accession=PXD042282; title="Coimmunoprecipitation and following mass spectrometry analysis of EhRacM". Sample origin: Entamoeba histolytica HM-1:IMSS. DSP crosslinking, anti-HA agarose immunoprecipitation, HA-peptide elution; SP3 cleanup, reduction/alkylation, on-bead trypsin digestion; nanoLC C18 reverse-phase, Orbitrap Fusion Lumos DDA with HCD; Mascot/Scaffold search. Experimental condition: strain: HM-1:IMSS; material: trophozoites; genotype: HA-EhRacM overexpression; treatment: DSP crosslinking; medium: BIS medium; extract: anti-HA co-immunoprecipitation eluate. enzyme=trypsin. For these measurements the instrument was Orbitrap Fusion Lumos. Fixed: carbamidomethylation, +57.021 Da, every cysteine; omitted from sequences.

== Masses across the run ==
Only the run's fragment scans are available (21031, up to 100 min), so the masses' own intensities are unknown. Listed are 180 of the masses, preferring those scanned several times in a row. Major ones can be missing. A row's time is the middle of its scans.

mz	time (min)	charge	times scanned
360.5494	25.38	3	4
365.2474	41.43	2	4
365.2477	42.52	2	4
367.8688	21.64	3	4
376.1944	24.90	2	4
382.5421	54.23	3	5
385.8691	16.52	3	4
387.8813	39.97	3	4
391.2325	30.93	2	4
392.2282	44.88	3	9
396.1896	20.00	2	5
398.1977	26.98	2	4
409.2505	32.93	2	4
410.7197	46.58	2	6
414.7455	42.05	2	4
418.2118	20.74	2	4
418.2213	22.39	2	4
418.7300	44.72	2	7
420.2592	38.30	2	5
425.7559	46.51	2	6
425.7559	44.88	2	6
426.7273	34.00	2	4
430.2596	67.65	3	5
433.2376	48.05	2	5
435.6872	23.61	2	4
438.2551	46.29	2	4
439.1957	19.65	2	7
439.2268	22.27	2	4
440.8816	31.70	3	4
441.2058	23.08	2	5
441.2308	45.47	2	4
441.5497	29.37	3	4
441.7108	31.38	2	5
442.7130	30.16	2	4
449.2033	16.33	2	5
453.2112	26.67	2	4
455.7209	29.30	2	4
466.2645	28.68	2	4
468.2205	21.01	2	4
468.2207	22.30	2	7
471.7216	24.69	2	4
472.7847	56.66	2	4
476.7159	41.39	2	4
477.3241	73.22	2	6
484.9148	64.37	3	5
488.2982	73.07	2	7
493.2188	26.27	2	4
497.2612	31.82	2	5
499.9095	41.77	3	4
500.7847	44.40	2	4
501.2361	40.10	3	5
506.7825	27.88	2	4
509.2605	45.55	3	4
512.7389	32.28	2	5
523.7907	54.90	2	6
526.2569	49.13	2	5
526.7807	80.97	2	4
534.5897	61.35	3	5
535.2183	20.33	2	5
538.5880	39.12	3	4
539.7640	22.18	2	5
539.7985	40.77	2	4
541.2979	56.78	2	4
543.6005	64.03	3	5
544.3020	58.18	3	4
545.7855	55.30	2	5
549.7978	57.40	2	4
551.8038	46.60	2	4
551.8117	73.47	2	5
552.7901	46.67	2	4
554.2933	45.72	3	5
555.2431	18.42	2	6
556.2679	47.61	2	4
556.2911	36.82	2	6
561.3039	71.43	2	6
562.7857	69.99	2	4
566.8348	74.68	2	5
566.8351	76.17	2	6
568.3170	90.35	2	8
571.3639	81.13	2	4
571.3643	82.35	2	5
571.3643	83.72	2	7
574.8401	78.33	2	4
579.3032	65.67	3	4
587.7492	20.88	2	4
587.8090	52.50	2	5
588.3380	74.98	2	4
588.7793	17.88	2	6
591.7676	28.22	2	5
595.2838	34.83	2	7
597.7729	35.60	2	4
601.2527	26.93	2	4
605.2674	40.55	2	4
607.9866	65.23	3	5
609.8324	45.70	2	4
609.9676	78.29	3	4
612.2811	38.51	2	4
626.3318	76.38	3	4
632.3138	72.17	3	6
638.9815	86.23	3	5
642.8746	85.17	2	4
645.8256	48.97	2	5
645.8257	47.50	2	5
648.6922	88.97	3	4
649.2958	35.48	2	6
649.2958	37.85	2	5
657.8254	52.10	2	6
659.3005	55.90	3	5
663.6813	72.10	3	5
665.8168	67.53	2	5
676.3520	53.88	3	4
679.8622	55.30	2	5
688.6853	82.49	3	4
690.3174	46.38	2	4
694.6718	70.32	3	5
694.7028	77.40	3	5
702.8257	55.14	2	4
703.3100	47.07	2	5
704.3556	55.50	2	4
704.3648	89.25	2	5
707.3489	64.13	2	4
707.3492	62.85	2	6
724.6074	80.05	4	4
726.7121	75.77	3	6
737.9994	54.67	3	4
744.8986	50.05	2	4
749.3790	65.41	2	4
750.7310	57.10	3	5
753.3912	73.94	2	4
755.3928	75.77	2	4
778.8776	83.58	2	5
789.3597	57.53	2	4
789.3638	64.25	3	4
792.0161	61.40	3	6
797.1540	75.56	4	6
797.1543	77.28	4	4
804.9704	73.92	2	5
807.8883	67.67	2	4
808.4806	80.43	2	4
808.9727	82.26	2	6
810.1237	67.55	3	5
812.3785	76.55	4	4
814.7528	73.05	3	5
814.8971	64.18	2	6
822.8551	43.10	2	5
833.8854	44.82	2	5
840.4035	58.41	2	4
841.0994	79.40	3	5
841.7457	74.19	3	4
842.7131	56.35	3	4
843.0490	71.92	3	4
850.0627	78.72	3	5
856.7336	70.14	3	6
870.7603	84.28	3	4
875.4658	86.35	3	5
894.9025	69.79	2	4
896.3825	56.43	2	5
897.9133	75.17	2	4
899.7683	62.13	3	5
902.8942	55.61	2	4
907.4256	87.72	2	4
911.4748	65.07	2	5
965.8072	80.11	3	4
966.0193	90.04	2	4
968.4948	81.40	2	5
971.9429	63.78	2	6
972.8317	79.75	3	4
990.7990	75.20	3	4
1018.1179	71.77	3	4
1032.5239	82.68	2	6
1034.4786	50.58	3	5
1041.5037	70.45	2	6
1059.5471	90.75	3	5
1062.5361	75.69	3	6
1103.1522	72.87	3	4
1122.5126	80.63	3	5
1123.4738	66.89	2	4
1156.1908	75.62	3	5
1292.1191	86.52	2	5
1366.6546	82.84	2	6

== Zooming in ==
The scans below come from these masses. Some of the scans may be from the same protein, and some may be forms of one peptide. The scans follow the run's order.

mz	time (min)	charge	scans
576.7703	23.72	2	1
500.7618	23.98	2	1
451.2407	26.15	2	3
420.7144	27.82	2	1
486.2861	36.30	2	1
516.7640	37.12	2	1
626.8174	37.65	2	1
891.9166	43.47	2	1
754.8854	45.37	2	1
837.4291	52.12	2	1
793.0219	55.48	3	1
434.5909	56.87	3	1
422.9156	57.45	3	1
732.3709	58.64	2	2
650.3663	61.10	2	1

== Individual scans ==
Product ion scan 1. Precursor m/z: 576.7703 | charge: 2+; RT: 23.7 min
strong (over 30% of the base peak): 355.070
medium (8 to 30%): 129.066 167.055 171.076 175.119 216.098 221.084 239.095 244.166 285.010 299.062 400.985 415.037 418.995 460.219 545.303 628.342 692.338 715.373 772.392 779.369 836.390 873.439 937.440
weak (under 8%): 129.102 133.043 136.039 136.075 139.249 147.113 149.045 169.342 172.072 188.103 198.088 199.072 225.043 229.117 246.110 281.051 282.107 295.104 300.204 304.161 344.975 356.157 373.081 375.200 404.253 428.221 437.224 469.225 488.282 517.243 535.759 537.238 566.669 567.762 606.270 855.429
Proposed peptide: TNTGSM(+15.99)GLAER 99%
Assignments: 175.119 y1, 188.103 a2, 198.088 b2-H2O, 199.072 b2-NH3, 216.098 b2, 246.110 int. TGS, 304.161 y2, 356.157 b4-H2O, 375.200 y3, 437.224 y9-CH4SO++, 460.219 y9-H2O++, 469.225 y9++, 488.282 y4, 517.243 y10-H2O++, 545.303 y5, 567.762 prec-H2O++, 628.342 y6-CH4SO, 692.338 y6, 715.373 y7-CH4SO, 772.392 y8-CH4SO, 779.369 y7, 836.390 y8, 873.439 y9-CH4SO, 937.440 y9

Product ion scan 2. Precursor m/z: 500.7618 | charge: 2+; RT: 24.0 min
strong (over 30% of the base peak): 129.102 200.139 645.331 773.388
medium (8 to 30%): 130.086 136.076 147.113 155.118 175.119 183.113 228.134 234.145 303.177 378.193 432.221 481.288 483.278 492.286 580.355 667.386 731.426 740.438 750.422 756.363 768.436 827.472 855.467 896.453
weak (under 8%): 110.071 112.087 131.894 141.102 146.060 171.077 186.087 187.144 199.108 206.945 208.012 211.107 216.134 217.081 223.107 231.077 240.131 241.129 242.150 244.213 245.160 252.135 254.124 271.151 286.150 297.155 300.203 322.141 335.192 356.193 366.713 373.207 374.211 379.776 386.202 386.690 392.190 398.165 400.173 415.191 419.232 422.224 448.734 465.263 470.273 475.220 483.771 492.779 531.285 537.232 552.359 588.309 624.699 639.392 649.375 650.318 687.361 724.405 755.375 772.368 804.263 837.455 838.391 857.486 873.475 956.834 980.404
Proposed peptide: NIQGGVEQR 99%
Assignments: 112.087 imm R-NH3, 175.119 y1, 186.087 int. QG, 200.139 a2, 211.107 b2-NH3, 228.134 b2, 242.150 int. IQ, 286.150 y2-NH3, 303.177 y2, 356.193 b3, 378.193 y7-H2O++, 415.191 y3-NH3, 432.221 y3, 531.285 y4, 588.309 y5, 645.331 y6, 755.375 y7-H2O, 756.363 y7-NH3, 773.388 y7

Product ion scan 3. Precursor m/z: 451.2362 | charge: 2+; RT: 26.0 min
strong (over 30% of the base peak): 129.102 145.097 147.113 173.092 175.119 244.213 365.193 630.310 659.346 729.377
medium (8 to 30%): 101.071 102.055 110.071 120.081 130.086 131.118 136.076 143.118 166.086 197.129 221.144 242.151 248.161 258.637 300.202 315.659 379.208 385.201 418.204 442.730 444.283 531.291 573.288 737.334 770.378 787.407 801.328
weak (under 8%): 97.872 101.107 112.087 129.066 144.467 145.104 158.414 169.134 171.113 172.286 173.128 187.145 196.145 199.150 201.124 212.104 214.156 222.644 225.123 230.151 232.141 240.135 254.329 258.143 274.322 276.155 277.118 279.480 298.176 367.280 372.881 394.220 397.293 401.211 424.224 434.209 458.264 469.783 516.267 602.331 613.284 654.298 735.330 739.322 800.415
Proposed peptide: TAVGGHFGR 99%
Assignments: 110.071 imm H, 112.087 imm R-NH3, 120.081 imm F, 143.118 int. AV-CO, 145.097 a2, 171.113 int. AV, 173.092 b2, 175.119 y1, 232.141 y2, 258.637 y4++, 315.659 y6++, 365.193 y7++, 379.208 y3, 516.267 y4, 573.288 y5, 613.284 y6-NH3, 630.310 y6, 729.377 y7, 800.415 y8

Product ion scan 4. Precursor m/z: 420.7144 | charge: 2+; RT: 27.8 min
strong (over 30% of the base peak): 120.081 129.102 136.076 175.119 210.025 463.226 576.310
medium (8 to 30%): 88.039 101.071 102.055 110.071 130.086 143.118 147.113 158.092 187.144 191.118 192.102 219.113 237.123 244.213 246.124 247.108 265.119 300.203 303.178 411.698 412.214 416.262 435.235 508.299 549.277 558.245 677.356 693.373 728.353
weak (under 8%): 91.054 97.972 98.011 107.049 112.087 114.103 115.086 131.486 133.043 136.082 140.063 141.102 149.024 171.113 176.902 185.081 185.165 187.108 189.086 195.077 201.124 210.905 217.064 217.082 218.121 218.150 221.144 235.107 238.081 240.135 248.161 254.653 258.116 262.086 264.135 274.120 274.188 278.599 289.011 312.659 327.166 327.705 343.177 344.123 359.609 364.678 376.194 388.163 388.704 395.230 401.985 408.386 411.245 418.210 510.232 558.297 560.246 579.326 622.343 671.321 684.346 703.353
Proposed peptide: YTLSSNR 99%
Assignments: 112.087 imm R-NH3, 136.076 imm Y, 158.092 y1-NH3, 175.119 y1, 237.123 a2, 247.108 b2-H2O, 265.119 b2, 376.194 y3, 463.226 y4, 558.297 y5-H2O, 576.310 y5, 677.356 y6

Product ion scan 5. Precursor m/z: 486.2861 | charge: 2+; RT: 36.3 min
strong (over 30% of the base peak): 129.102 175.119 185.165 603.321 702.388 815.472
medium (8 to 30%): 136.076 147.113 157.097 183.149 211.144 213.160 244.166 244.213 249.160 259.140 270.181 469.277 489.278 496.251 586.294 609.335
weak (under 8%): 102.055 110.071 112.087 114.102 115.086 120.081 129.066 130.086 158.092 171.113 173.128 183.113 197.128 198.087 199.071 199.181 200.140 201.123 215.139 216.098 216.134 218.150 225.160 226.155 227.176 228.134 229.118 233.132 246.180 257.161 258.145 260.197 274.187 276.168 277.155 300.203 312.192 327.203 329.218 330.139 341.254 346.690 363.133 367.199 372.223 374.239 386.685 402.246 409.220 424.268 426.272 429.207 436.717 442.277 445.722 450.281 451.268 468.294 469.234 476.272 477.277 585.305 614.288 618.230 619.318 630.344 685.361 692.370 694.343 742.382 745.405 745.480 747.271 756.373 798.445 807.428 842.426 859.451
Proposed peptide: GVLVNSQVR 99%
Assignments: 112.087 imm R-NH3, 129.102 a2, 157.097 b2, 158.092 y1-NH3, 175.119 y1, 185.165 int. VL-CO, 198.087 int. SQ-H2O, 200.140 int. QV-CO, 213.160 int. VL, 216.098 int. SQ, 228.134 int. QV, 257.161 y2-NH3, 270.181 b3, 274.187 y2, 327.203 int. LVN, 330.139 int. NSQ, 402.246 y3, 426.272 int. VLVN, 429.207 int. VNSQ, 477.277 prec-H2O++, 489.278 y4, 585.305 y5-H2O, 586.294 y5-NH3, 603.321 y5, 685.361 y6-NH3, 702.388 y6, 798.445 y7-NH3, 815.472 y7

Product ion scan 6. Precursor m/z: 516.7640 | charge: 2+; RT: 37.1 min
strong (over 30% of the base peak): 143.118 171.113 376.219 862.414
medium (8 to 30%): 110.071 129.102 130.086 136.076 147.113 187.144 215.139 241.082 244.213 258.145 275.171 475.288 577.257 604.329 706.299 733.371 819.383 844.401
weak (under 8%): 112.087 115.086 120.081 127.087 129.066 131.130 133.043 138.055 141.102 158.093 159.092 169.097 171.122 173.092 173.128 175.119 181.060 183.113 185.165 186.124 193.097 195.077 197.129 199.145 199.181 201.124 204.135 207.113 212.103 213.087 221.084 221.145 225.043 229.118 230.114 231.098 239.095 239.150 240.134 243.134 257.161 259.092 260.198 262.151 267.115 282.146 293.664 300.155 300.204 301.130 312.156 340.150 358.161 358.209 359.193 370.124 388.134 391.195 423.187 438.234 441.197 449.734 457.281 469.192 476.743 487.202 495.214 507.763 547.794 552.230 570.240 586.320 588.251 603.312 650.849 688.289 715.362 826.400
Proposed peptide: GLEEEVTQK 99%
Assignments: 129.102 y1-H2O, 130.086 y1-NH3, 143.118 a2, 147.113 y1, 171.113 b2, 173.128 int. VT-CO, 183.113 int. VT-H2O, 201.124 int. VT, 212.103 int. TQ-H2O, 215.139 int. LE-CO, 229.118 int. EV, 230.114 int. TQ, 231.098 int. EE-CO, 241.082 int. EE-H2O, 243.134 int. LE, 257.161 y2-H2O, 258.145 y2-NH3, 259.092 int. EE, 275.171 y2, 282.146 b3-H2O, 293.664 y5-H2O++, 300.155 b3, 340.150 int. EEV-H2O, 358.161 int. EEV, 358.209 y3-H2O, 359.193 y3-NH3, 370.124 int. EEE-H2O, 376.219 y3, 388.134 int. EEE, 457.281 y4-H2O, 475.288 y4, 487.202 int. EEEV, 507.763 prec-H2O++, 586.320 y5-H2O, 604.329 y5, 715.362 y6-H2O, 733.371 y6, 844.401 y7-H2O, 862.414 y7

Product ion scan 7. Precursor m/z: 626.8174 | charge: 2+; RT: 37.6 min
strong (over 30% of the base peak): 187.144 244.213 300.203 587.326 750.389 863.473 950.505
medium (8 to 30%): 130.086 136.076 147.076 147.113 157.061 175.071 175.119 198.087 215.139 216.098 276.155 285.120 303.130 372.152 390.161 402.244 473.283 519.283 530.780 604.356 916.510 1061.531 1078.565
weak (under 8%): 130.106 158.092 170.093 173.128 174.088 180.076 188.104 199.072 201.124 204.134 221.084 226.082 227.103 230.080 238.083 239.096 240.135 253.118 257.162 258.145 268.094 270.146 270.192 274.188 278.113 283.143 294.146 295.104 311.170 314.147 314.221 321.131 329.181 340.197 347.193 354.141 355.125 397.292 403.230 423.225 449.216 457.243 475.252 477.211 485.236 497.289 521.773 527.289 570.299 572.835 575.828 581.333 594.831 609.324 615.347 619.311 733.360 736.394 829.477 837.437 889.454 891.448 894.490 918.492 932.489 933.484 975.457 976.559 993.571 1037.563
Proposed peptide: SSQSLYNAQVR 99%
Assignments: 136.076 imm Y, 147.076 a2, 157.061 b2-H2O, 158.092 y1-NH3, 173.128 int. SL-CO, 175.071 b2, 175.119 y1, 188.104 int. SQ-CO, 198.087 int. SQ-H2O, 201.124 int. SL, 216.098 int. SQ, 257.162 y2-NH3, 274.188 y2, 278.113 int. YN, 285.120 b3-H2O, 303.130 b3, 311.170 int. QSL-H2O, 314.147 int. NAQ, 329.181 int. QSL, 372.152 b4-H2O, 390.161 b4, 402.244 y3, 473.283 y4, 477.211 int. YNAQ, 485.236 b5-H2O, 530.780 y9-H2O++, 570.299 y5-NH3, 587.326 y5, 733.360 y6-NH3, 750.389 y6, 863.473 y7, 932.489 y8-H2O, 933.484 y8-NH3, 950.505 y8, 1061.531 y9-NH3, 1078.565 y9

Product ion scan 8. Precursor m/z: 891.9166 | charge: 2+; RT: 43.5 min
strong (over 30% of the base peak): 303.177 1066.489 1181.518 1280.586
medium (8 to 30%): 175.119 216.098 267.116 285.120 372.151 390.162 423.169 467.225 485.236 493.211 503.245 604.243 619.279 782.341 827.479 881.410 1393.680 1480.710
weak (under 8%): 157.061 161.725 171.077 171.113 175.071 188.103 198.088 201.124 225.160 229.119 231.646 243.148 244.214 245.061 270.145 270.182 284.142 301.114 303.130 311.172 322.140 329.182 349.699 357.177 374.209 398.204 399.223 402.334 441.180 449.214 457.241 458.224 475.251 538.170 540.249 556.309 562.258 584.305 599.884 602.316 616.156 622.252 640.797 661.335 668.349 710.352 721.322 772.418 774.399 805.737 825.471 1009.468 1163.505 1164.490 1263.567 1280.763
Proposed peptide: SSQSLVN(+0.98)GQVYGGSDQR 99%
Assignments: 157.061 b2-H2O, 175.071 b2, 175.119 y1, 188.103 int. SQ-CO, 198.088 int. SQ-H2O, 201.124 int. SL, 216.098 int. SQ, 285.120 b3-H2O, 301.114 int. N(+0.98)GQ, 303.130 b3, 303.177 y2, 311.172 int. QSL-H2O, 329.182 int. QSL, 372.151 b4-H2O, 390.162 b4, 475.251 a5, 485.236 b5-H2O, 503.245 b5, 562.258 y5, 584.305 b6-H2O, 602.316 b6, 619.279 y6, 640.797 y12++, 782.341 y7, 881.410 y8, 1009.468 y9, 1066.489 y10, 1163.505 y11-H2O, 1164.490 y11-NH3, 1181.518 y11, 1263.567 y12-NH3, 1280.586 y12, 1393.680 y13, 1480.710 y14

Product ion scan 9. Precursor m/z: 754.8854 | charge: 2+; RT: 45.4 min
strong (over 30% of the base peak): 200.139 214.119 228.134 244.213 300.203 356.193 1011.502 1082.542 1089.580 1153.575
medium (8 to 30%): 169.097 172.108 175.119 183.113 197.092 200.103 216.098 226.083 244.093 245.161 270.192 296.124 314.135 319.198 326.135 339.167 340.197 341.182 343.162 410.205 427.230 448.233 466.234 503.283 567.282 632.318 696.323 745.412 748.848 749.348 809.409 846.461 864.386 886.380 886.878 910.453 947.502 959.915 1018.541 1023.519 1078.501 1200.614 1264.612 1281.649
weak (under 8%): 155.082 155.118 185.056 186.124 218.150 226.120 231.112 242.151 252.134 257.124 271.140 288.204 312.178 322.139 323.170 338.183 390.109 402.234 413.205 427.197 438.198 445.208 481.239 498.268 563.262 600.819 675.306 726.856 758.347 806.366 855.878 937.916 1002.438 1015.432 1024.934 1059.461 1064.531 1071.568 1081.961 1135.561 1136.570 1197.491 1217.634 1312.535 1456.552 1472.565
Proposed peptide: NLQAATTLETM(+15.99)TAK 99%
Assignments: 200.139 a2, 218.150 y2, 228.134 b2, 271.140 int. QAA, 319.198 y3, 338.183 b3-H2O, 339.167 b3-NH3, 356.193 b3, 402.234 y4-CH4SO, 410.205 b4-NH3, 427.230 b4, 466.234 y4, 481.239 b5-NH3, 498.268 b5, 503.283 y5-CH4SO, 567.282 y5, 632.318 y12-H2O++, 696.323 y6, 745.412 y7-CH4SO, 809.409 y7, 846.461 y8-CH4SO, 910.453 y8, 947.502 y9-CH4SO, 1011.502 y9, 1018.541 y10-CH4SO, 1064.531 y10-H2O, 1082.542 y10, 1089.580 y11-CH4SO, 1135.561 y11-H2O, 1136.570 y11-H2O iso1, 1153.575 y11, 1217.634 y12-CH4SO, 1264.612 y12-NH3

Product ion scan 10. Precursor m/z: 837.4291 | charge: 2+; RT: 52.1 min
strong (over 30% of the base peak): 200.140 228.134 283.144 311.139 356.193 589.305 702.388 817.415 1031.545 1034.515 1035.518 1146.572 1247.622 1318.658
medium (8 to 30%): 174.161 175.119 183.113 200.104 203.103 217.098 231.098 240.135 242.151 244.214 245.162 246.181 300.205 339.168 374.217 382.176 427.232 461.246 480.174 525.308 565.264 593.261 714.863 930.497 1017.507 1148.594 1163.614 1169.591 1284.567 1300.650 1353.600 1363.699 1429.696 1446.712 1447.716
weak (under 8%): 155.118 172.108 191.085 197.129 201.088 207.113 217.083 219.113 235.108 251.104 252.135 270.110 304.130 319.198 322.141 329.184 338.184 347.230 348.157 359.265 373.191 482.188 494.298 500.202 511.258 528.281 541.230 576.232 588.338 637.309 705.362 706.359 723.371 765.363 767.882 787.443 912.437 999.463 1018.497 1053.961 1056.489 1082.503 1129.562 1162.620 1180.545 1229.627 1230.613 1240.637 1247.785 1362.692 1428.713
Proposed peptide: NLQATDTLDIQSAQR 99%
Assignments: 172.108 int. QA-CO, 175.119 y1, 200.104 int. QA, 200.140 a2, 217.083 int. TD, 228.134 b2, 242.151 int. LQ, 329.184 int. IQS, 338.184 b3-H2O, 339.168 b3-NH3, 356.193 b3, 374.217 y3, 427.232 b4, 461.246 y4, 528.281 b5, 589.305 y5, 702.388 y6, 714.863 y13-H2O++, 817.415 y7, 930.497 y8, 1031.545 y9, 1146.572 y10, 1247.622 y11, 1300.650 b12, 1318.658 y12, 1428.713 y13-H2O, 1429.696 y13-NH3, 1446.712 y13, 1447.716 y13 iso1

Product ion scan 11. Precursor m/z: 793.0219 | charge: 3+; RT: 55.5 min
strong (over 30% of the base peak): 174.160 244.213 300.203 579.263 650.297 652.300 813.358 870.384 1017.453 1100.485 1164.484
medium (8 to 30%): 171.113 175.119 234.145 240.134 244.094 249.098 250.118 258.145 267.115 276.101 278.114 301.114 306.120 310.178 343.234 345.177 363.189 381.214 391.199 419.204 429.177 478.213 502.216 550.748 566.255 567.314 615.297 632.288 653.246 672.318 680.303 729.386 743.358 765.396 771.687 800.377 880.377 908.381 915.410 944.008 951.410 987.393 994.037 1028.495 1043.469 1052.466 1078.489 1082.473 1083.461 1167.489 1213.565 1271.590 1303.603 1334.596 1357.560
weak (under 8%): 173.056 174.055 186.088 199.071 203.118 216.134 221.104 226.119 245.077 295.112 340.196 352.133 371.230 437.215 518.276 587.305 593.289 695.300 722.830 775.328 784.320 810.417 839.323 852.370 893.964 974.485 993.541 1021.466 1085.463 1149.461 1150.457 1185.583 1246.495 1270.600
Proposed peptide: KEEDIGAGDQGIM(+15.99)FGYATDESK 99%
Assignments: 171.113 int. IG, 173.056 int. GD, 186.088 int. QG, 216.134 y2-H2O, 234.145 y2, 240.134 b2-H2O, 244.094 int. DQ, 245.077 int. ED, 258.145 b2, 267.115 int. M(+15.99)F-CO, 295.112 int. M(+15.99)F, 301.114 int. GDQ, 345.177 y3-H2O, 352.133 int. M(+15.99)FG, 363.189 y3, 478.213 y4, 502.216 b4, 550.748 b11++, 579.263 y5, 587.305 a5, 615.297 b5, 632.288 y6-H2O, 650.297 y6, 672.318 b6, 722.830 y13-H2O++, 743.358 b7, 771.687 prec-CH4SO+++, 800.377 b8, 813.358 y7, 852.370 y8-H2O, 870.384 y8, 915.410 b9, 1017.453 y9, 1043.469 b10, 1082.473 b11-H2O, 1083.461 b11-NH3, 1100.485 b11, 1164.484 y10, 1213.565 b12, 1270.600 y12-CH4SO, 1334.596 y12

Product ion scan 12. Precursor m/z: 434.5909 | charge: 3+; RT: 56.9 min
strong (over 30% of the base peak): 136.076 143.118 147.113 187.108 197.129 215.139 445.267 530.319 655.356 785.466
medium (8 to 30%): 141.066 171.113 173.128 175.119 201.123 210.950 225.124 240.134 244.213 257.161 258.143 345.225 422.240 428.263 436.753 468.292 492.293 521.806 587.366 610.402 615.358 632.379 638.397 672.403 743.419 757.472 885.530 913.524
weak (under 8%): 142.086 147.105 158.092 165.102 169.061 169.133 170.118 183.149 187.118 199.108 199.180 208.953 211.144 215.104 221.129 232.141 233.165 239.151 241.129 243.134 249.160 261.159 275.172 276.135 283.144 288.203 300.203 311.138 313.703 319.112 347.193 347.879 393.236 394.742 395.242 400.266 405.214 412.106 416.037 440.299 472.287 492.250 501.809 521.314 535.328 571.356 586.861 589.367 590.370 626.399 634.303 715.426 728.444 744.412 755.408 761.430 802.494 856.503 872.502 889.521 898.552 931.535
Proposed peptide: ELGLTRPIFQK 99%
Assignments: 147.113 y1, 215.139 a2, 225.124 b2-H2O, 243.134 b2, 257.161 y2-H2O, 258.143 y2-NH3, 275.172 y2, 394.742 y6++, 405.214 y3-NH3, 422.240 y3, 428.263 int. GLTR, 436.753 y7-NH3++, 445.267 y7++, 468.292 int. LTRP, 501.809 y8++, 521.314 y9-H2O++, 521.806 y9-NH3++, 530.319 y9++, 535.328 y4, 586.861 y10++, 632.379 y5, 872.502 y7-NH3, 889.521 y7

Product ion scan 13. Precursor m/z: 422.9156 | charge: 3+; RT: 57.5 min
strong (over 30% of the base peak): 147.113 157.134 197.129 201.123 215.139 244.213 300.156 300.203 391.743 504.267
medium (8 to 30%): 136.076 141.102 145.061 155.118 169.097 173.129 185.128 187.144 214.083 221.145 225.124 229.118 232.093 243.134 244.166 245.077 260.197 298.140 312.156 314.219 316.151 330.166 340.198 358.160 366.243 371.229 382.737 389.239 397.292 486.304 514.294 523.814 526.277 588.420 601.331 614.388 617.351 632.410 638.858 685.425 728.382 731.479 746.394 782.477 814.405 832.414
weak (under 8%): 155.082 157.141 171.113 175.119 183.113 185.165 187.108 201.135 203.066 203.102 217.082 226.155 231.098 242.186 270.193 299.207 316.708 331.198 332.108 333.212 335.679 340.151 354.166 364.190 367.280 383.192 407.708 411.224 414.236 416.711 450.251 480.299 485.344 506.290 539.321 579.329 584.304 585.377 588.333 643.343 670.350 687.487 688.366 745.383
Proposed peptide: ELEIPAELKPK 99%
Assignments: 147.113 y1, 215.139 a2, 225.124 b2-H2O, 226.155 y2-H2O, 243.134 b2, 244.166 y2, 354.166 b3-H2O, 382.737 y7-H2O++, 391.743 y7++, 485.344 y4, 614.388 y5, 685.425 y6, 782.477 y7

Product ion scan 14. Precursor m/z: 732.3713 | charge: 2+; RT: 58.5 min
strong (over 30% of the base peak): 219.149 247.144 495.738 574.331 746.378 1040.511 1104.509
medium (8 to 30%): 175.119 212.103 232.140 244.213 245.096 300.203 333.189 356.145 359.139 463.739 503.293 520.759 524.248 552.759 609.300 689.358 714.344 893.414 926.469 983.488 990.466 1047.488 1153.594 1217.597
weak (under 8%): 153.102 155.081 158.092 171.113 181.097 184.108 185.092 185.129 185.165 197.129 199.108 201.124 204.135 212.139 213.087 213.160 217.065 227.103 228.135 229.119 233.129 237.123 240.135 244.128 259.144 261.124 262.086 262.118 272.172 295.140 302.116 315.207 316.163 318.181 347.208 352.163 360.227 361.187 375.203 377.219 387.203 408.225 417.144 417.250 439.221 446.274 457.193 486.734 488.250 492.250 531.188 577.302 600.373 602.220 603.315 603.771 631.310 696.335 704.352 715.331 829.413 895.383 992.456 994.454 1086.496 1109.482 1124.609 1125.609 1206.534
Proposed peptide: FVIGGPM(+15.99)GDAGLTGR 99%
Assignments: 155.081 int. GP, 158.092 y1-NH3, 171.113 int. IG, 175.119 y1, 185.165 int. VI-CO, 212.103 int. GGP, 213.160 int. VI, 219.149 a2, 228.135 int. IGG, 232.140 y2, 245.096 int. PM(+15.99), 247.144 b2, 302.116 int. GPM(+15.99), 316.163 y3-NH3, 333.189 y3, 359.139 int. GGPM(+15.99), 360.227 b3, 417.144 int. PM(+15.99)GD, 417.250 b4, 446.274 y4, 463.739 y10-CH4SO++, 486.734 y10-H2O++, 492.250 y11-CH4SO++, 495.738 y10++, 503.293 y5, 520.759 y12-CH4SO++, 524.248 y11++, 552.759 y12++, 574.331 y6, 577.302 y13-CH4SO++, 609.300 y13++, 689.358 y7, 746.378 y8, 829.413 y9-CH4SO, 893.414 y9, 926.469 y10-CH4SO, 983.488 y11-CH4SO, 990.466 y10, 1040.511 y12-CH4SO, 1047.488 y11, 1086.496 y12-H2O, 1104.509 y12, 1153.594 y13-CH4SO, 1217.597 y13

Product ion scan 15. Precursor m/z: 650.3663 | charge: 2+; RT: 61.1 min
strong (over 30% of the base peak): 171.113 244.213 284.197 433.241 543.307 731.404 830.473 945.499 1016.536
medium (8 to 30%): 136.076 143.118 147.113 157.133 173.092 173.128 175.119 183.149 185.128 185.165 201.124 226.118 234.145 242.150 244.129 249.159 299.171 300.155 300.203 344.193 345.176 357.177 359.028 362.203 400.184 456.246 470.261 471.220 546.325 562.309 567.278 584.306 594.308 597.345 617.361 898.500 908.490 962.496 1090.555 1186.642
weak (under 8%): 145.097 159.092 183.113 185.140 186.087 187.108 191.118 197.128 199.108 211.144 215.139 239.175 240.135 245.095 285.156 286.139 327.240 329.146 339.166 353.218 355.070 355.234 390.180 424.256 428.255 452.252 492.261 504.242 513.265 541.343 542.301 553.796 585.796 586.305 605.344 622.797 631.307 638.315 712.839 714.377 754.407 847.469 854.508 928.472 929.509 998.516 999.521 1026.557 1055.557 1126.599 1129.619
Proposed peptide: LGIADVNAIAQSK 99%
Assignments: 143.118 a2, 147.113 y1, 157.133 int. IA-CO, 171.113 b2, 185.128 int. IA, 186.087 int. NA, 234.145 y2, 242.150 int. GIA, 284.197 b3, 285.156 int. VNA, 286.139 int. ADV, 299.171 int. NAI, 300.155 int. IAD, 327.240 a4, 329.146 int. DVN, 344.193 y3-H2O, 345.176 y3-NH3, 355.234 b4, 357.177 int. GIAD, 362.203 y3, 400.184 int. ADVN, 433.241 y4, 452.252 b5-H2O, 470.261 b5, 546.325 y5, 617.361 y6, 714.377 y7-NH3, 731.404 y7, 754.407 b8, 830.473 y8, 928.472 y9-NH3, 945.499 y9, 1016.536 y10, 1129.619 y11, 1186.642 y12

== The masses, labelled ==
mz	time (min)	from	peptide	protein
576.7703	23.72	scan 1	TNTGSM(+15.99)GLAER	LIM zinc finger domain containing protein (C4M332)
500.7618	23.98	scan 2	NIQGGVEQR	LIM zinc finger domain containing protein (C4M332)
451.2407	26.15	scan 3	TAVGGHFGR	S-adenosylmethionine synthase (C4M272)
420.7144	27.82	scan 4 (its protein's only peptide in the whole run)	YTLSSNR	SGS domain protein (C4LTQ6) (rests on one peptide)
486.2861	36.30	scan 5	GVLVNSQVR	LIM zinc finger domain containing protein (C4M332)
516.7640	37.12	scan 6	GLEEEVTQK	S-adenosylmethionine synthase (C4M272)
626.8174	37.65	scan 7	SSQSLYNAQVR	LIM zinc finger domain containing protein (C4M332)
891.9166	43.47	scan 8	SSQSLVN(+0.98)GQVYGGSDQR	LIM zinc finger domain containing protein (C4M332)
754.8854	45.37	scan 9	NLQAATTLETM(+15.99)TAK	LIM zinc finger domain containing protein (C4M332)
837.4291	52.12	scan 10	NLQATDTLDIQSAQR	LIM zinc finger domain containing protein (C4M332)
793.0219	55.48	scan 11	KEEDIGAGDQGIM(+15.99)FGYATDESK	S-adenosylmethionine synthase (C4M272)
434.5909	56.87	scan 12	ELGLTRPIFQK	S-adenosylmethionine synthase (C4M272)
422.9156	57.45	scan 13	ELEIPAELKPK	S-adenosylmethionine synthase (C4M272)
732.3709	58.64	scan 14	FVIGGPM(+15.99)GDAGLTGR	S-adenosylmethionine synthase (C4M272)
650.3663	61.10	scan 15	LGIADVNAIAQSK	LIM zinc finger domain containing protein (C4M332)

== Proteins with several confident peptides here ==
- Scans 1, 2, 5, 7, 8, 9, 10 and 15: 8 peptides of LIM zinc finger domain containing protein (EHI_025450, C4M332). These scans cover residues 64-77, 88-96, 98-112, 115-123, 130-140, 148-164 and 170-193 of its 228 residues.
- Scans 3, 6, 11, 12, 13 and 14: 6 peptides of S-adenosylmethionine synthase (EHI_174250, C4M272). These scans cover residues 113-134, 208-216, 237-251, 350-369 and 381-391 of its 397 residues.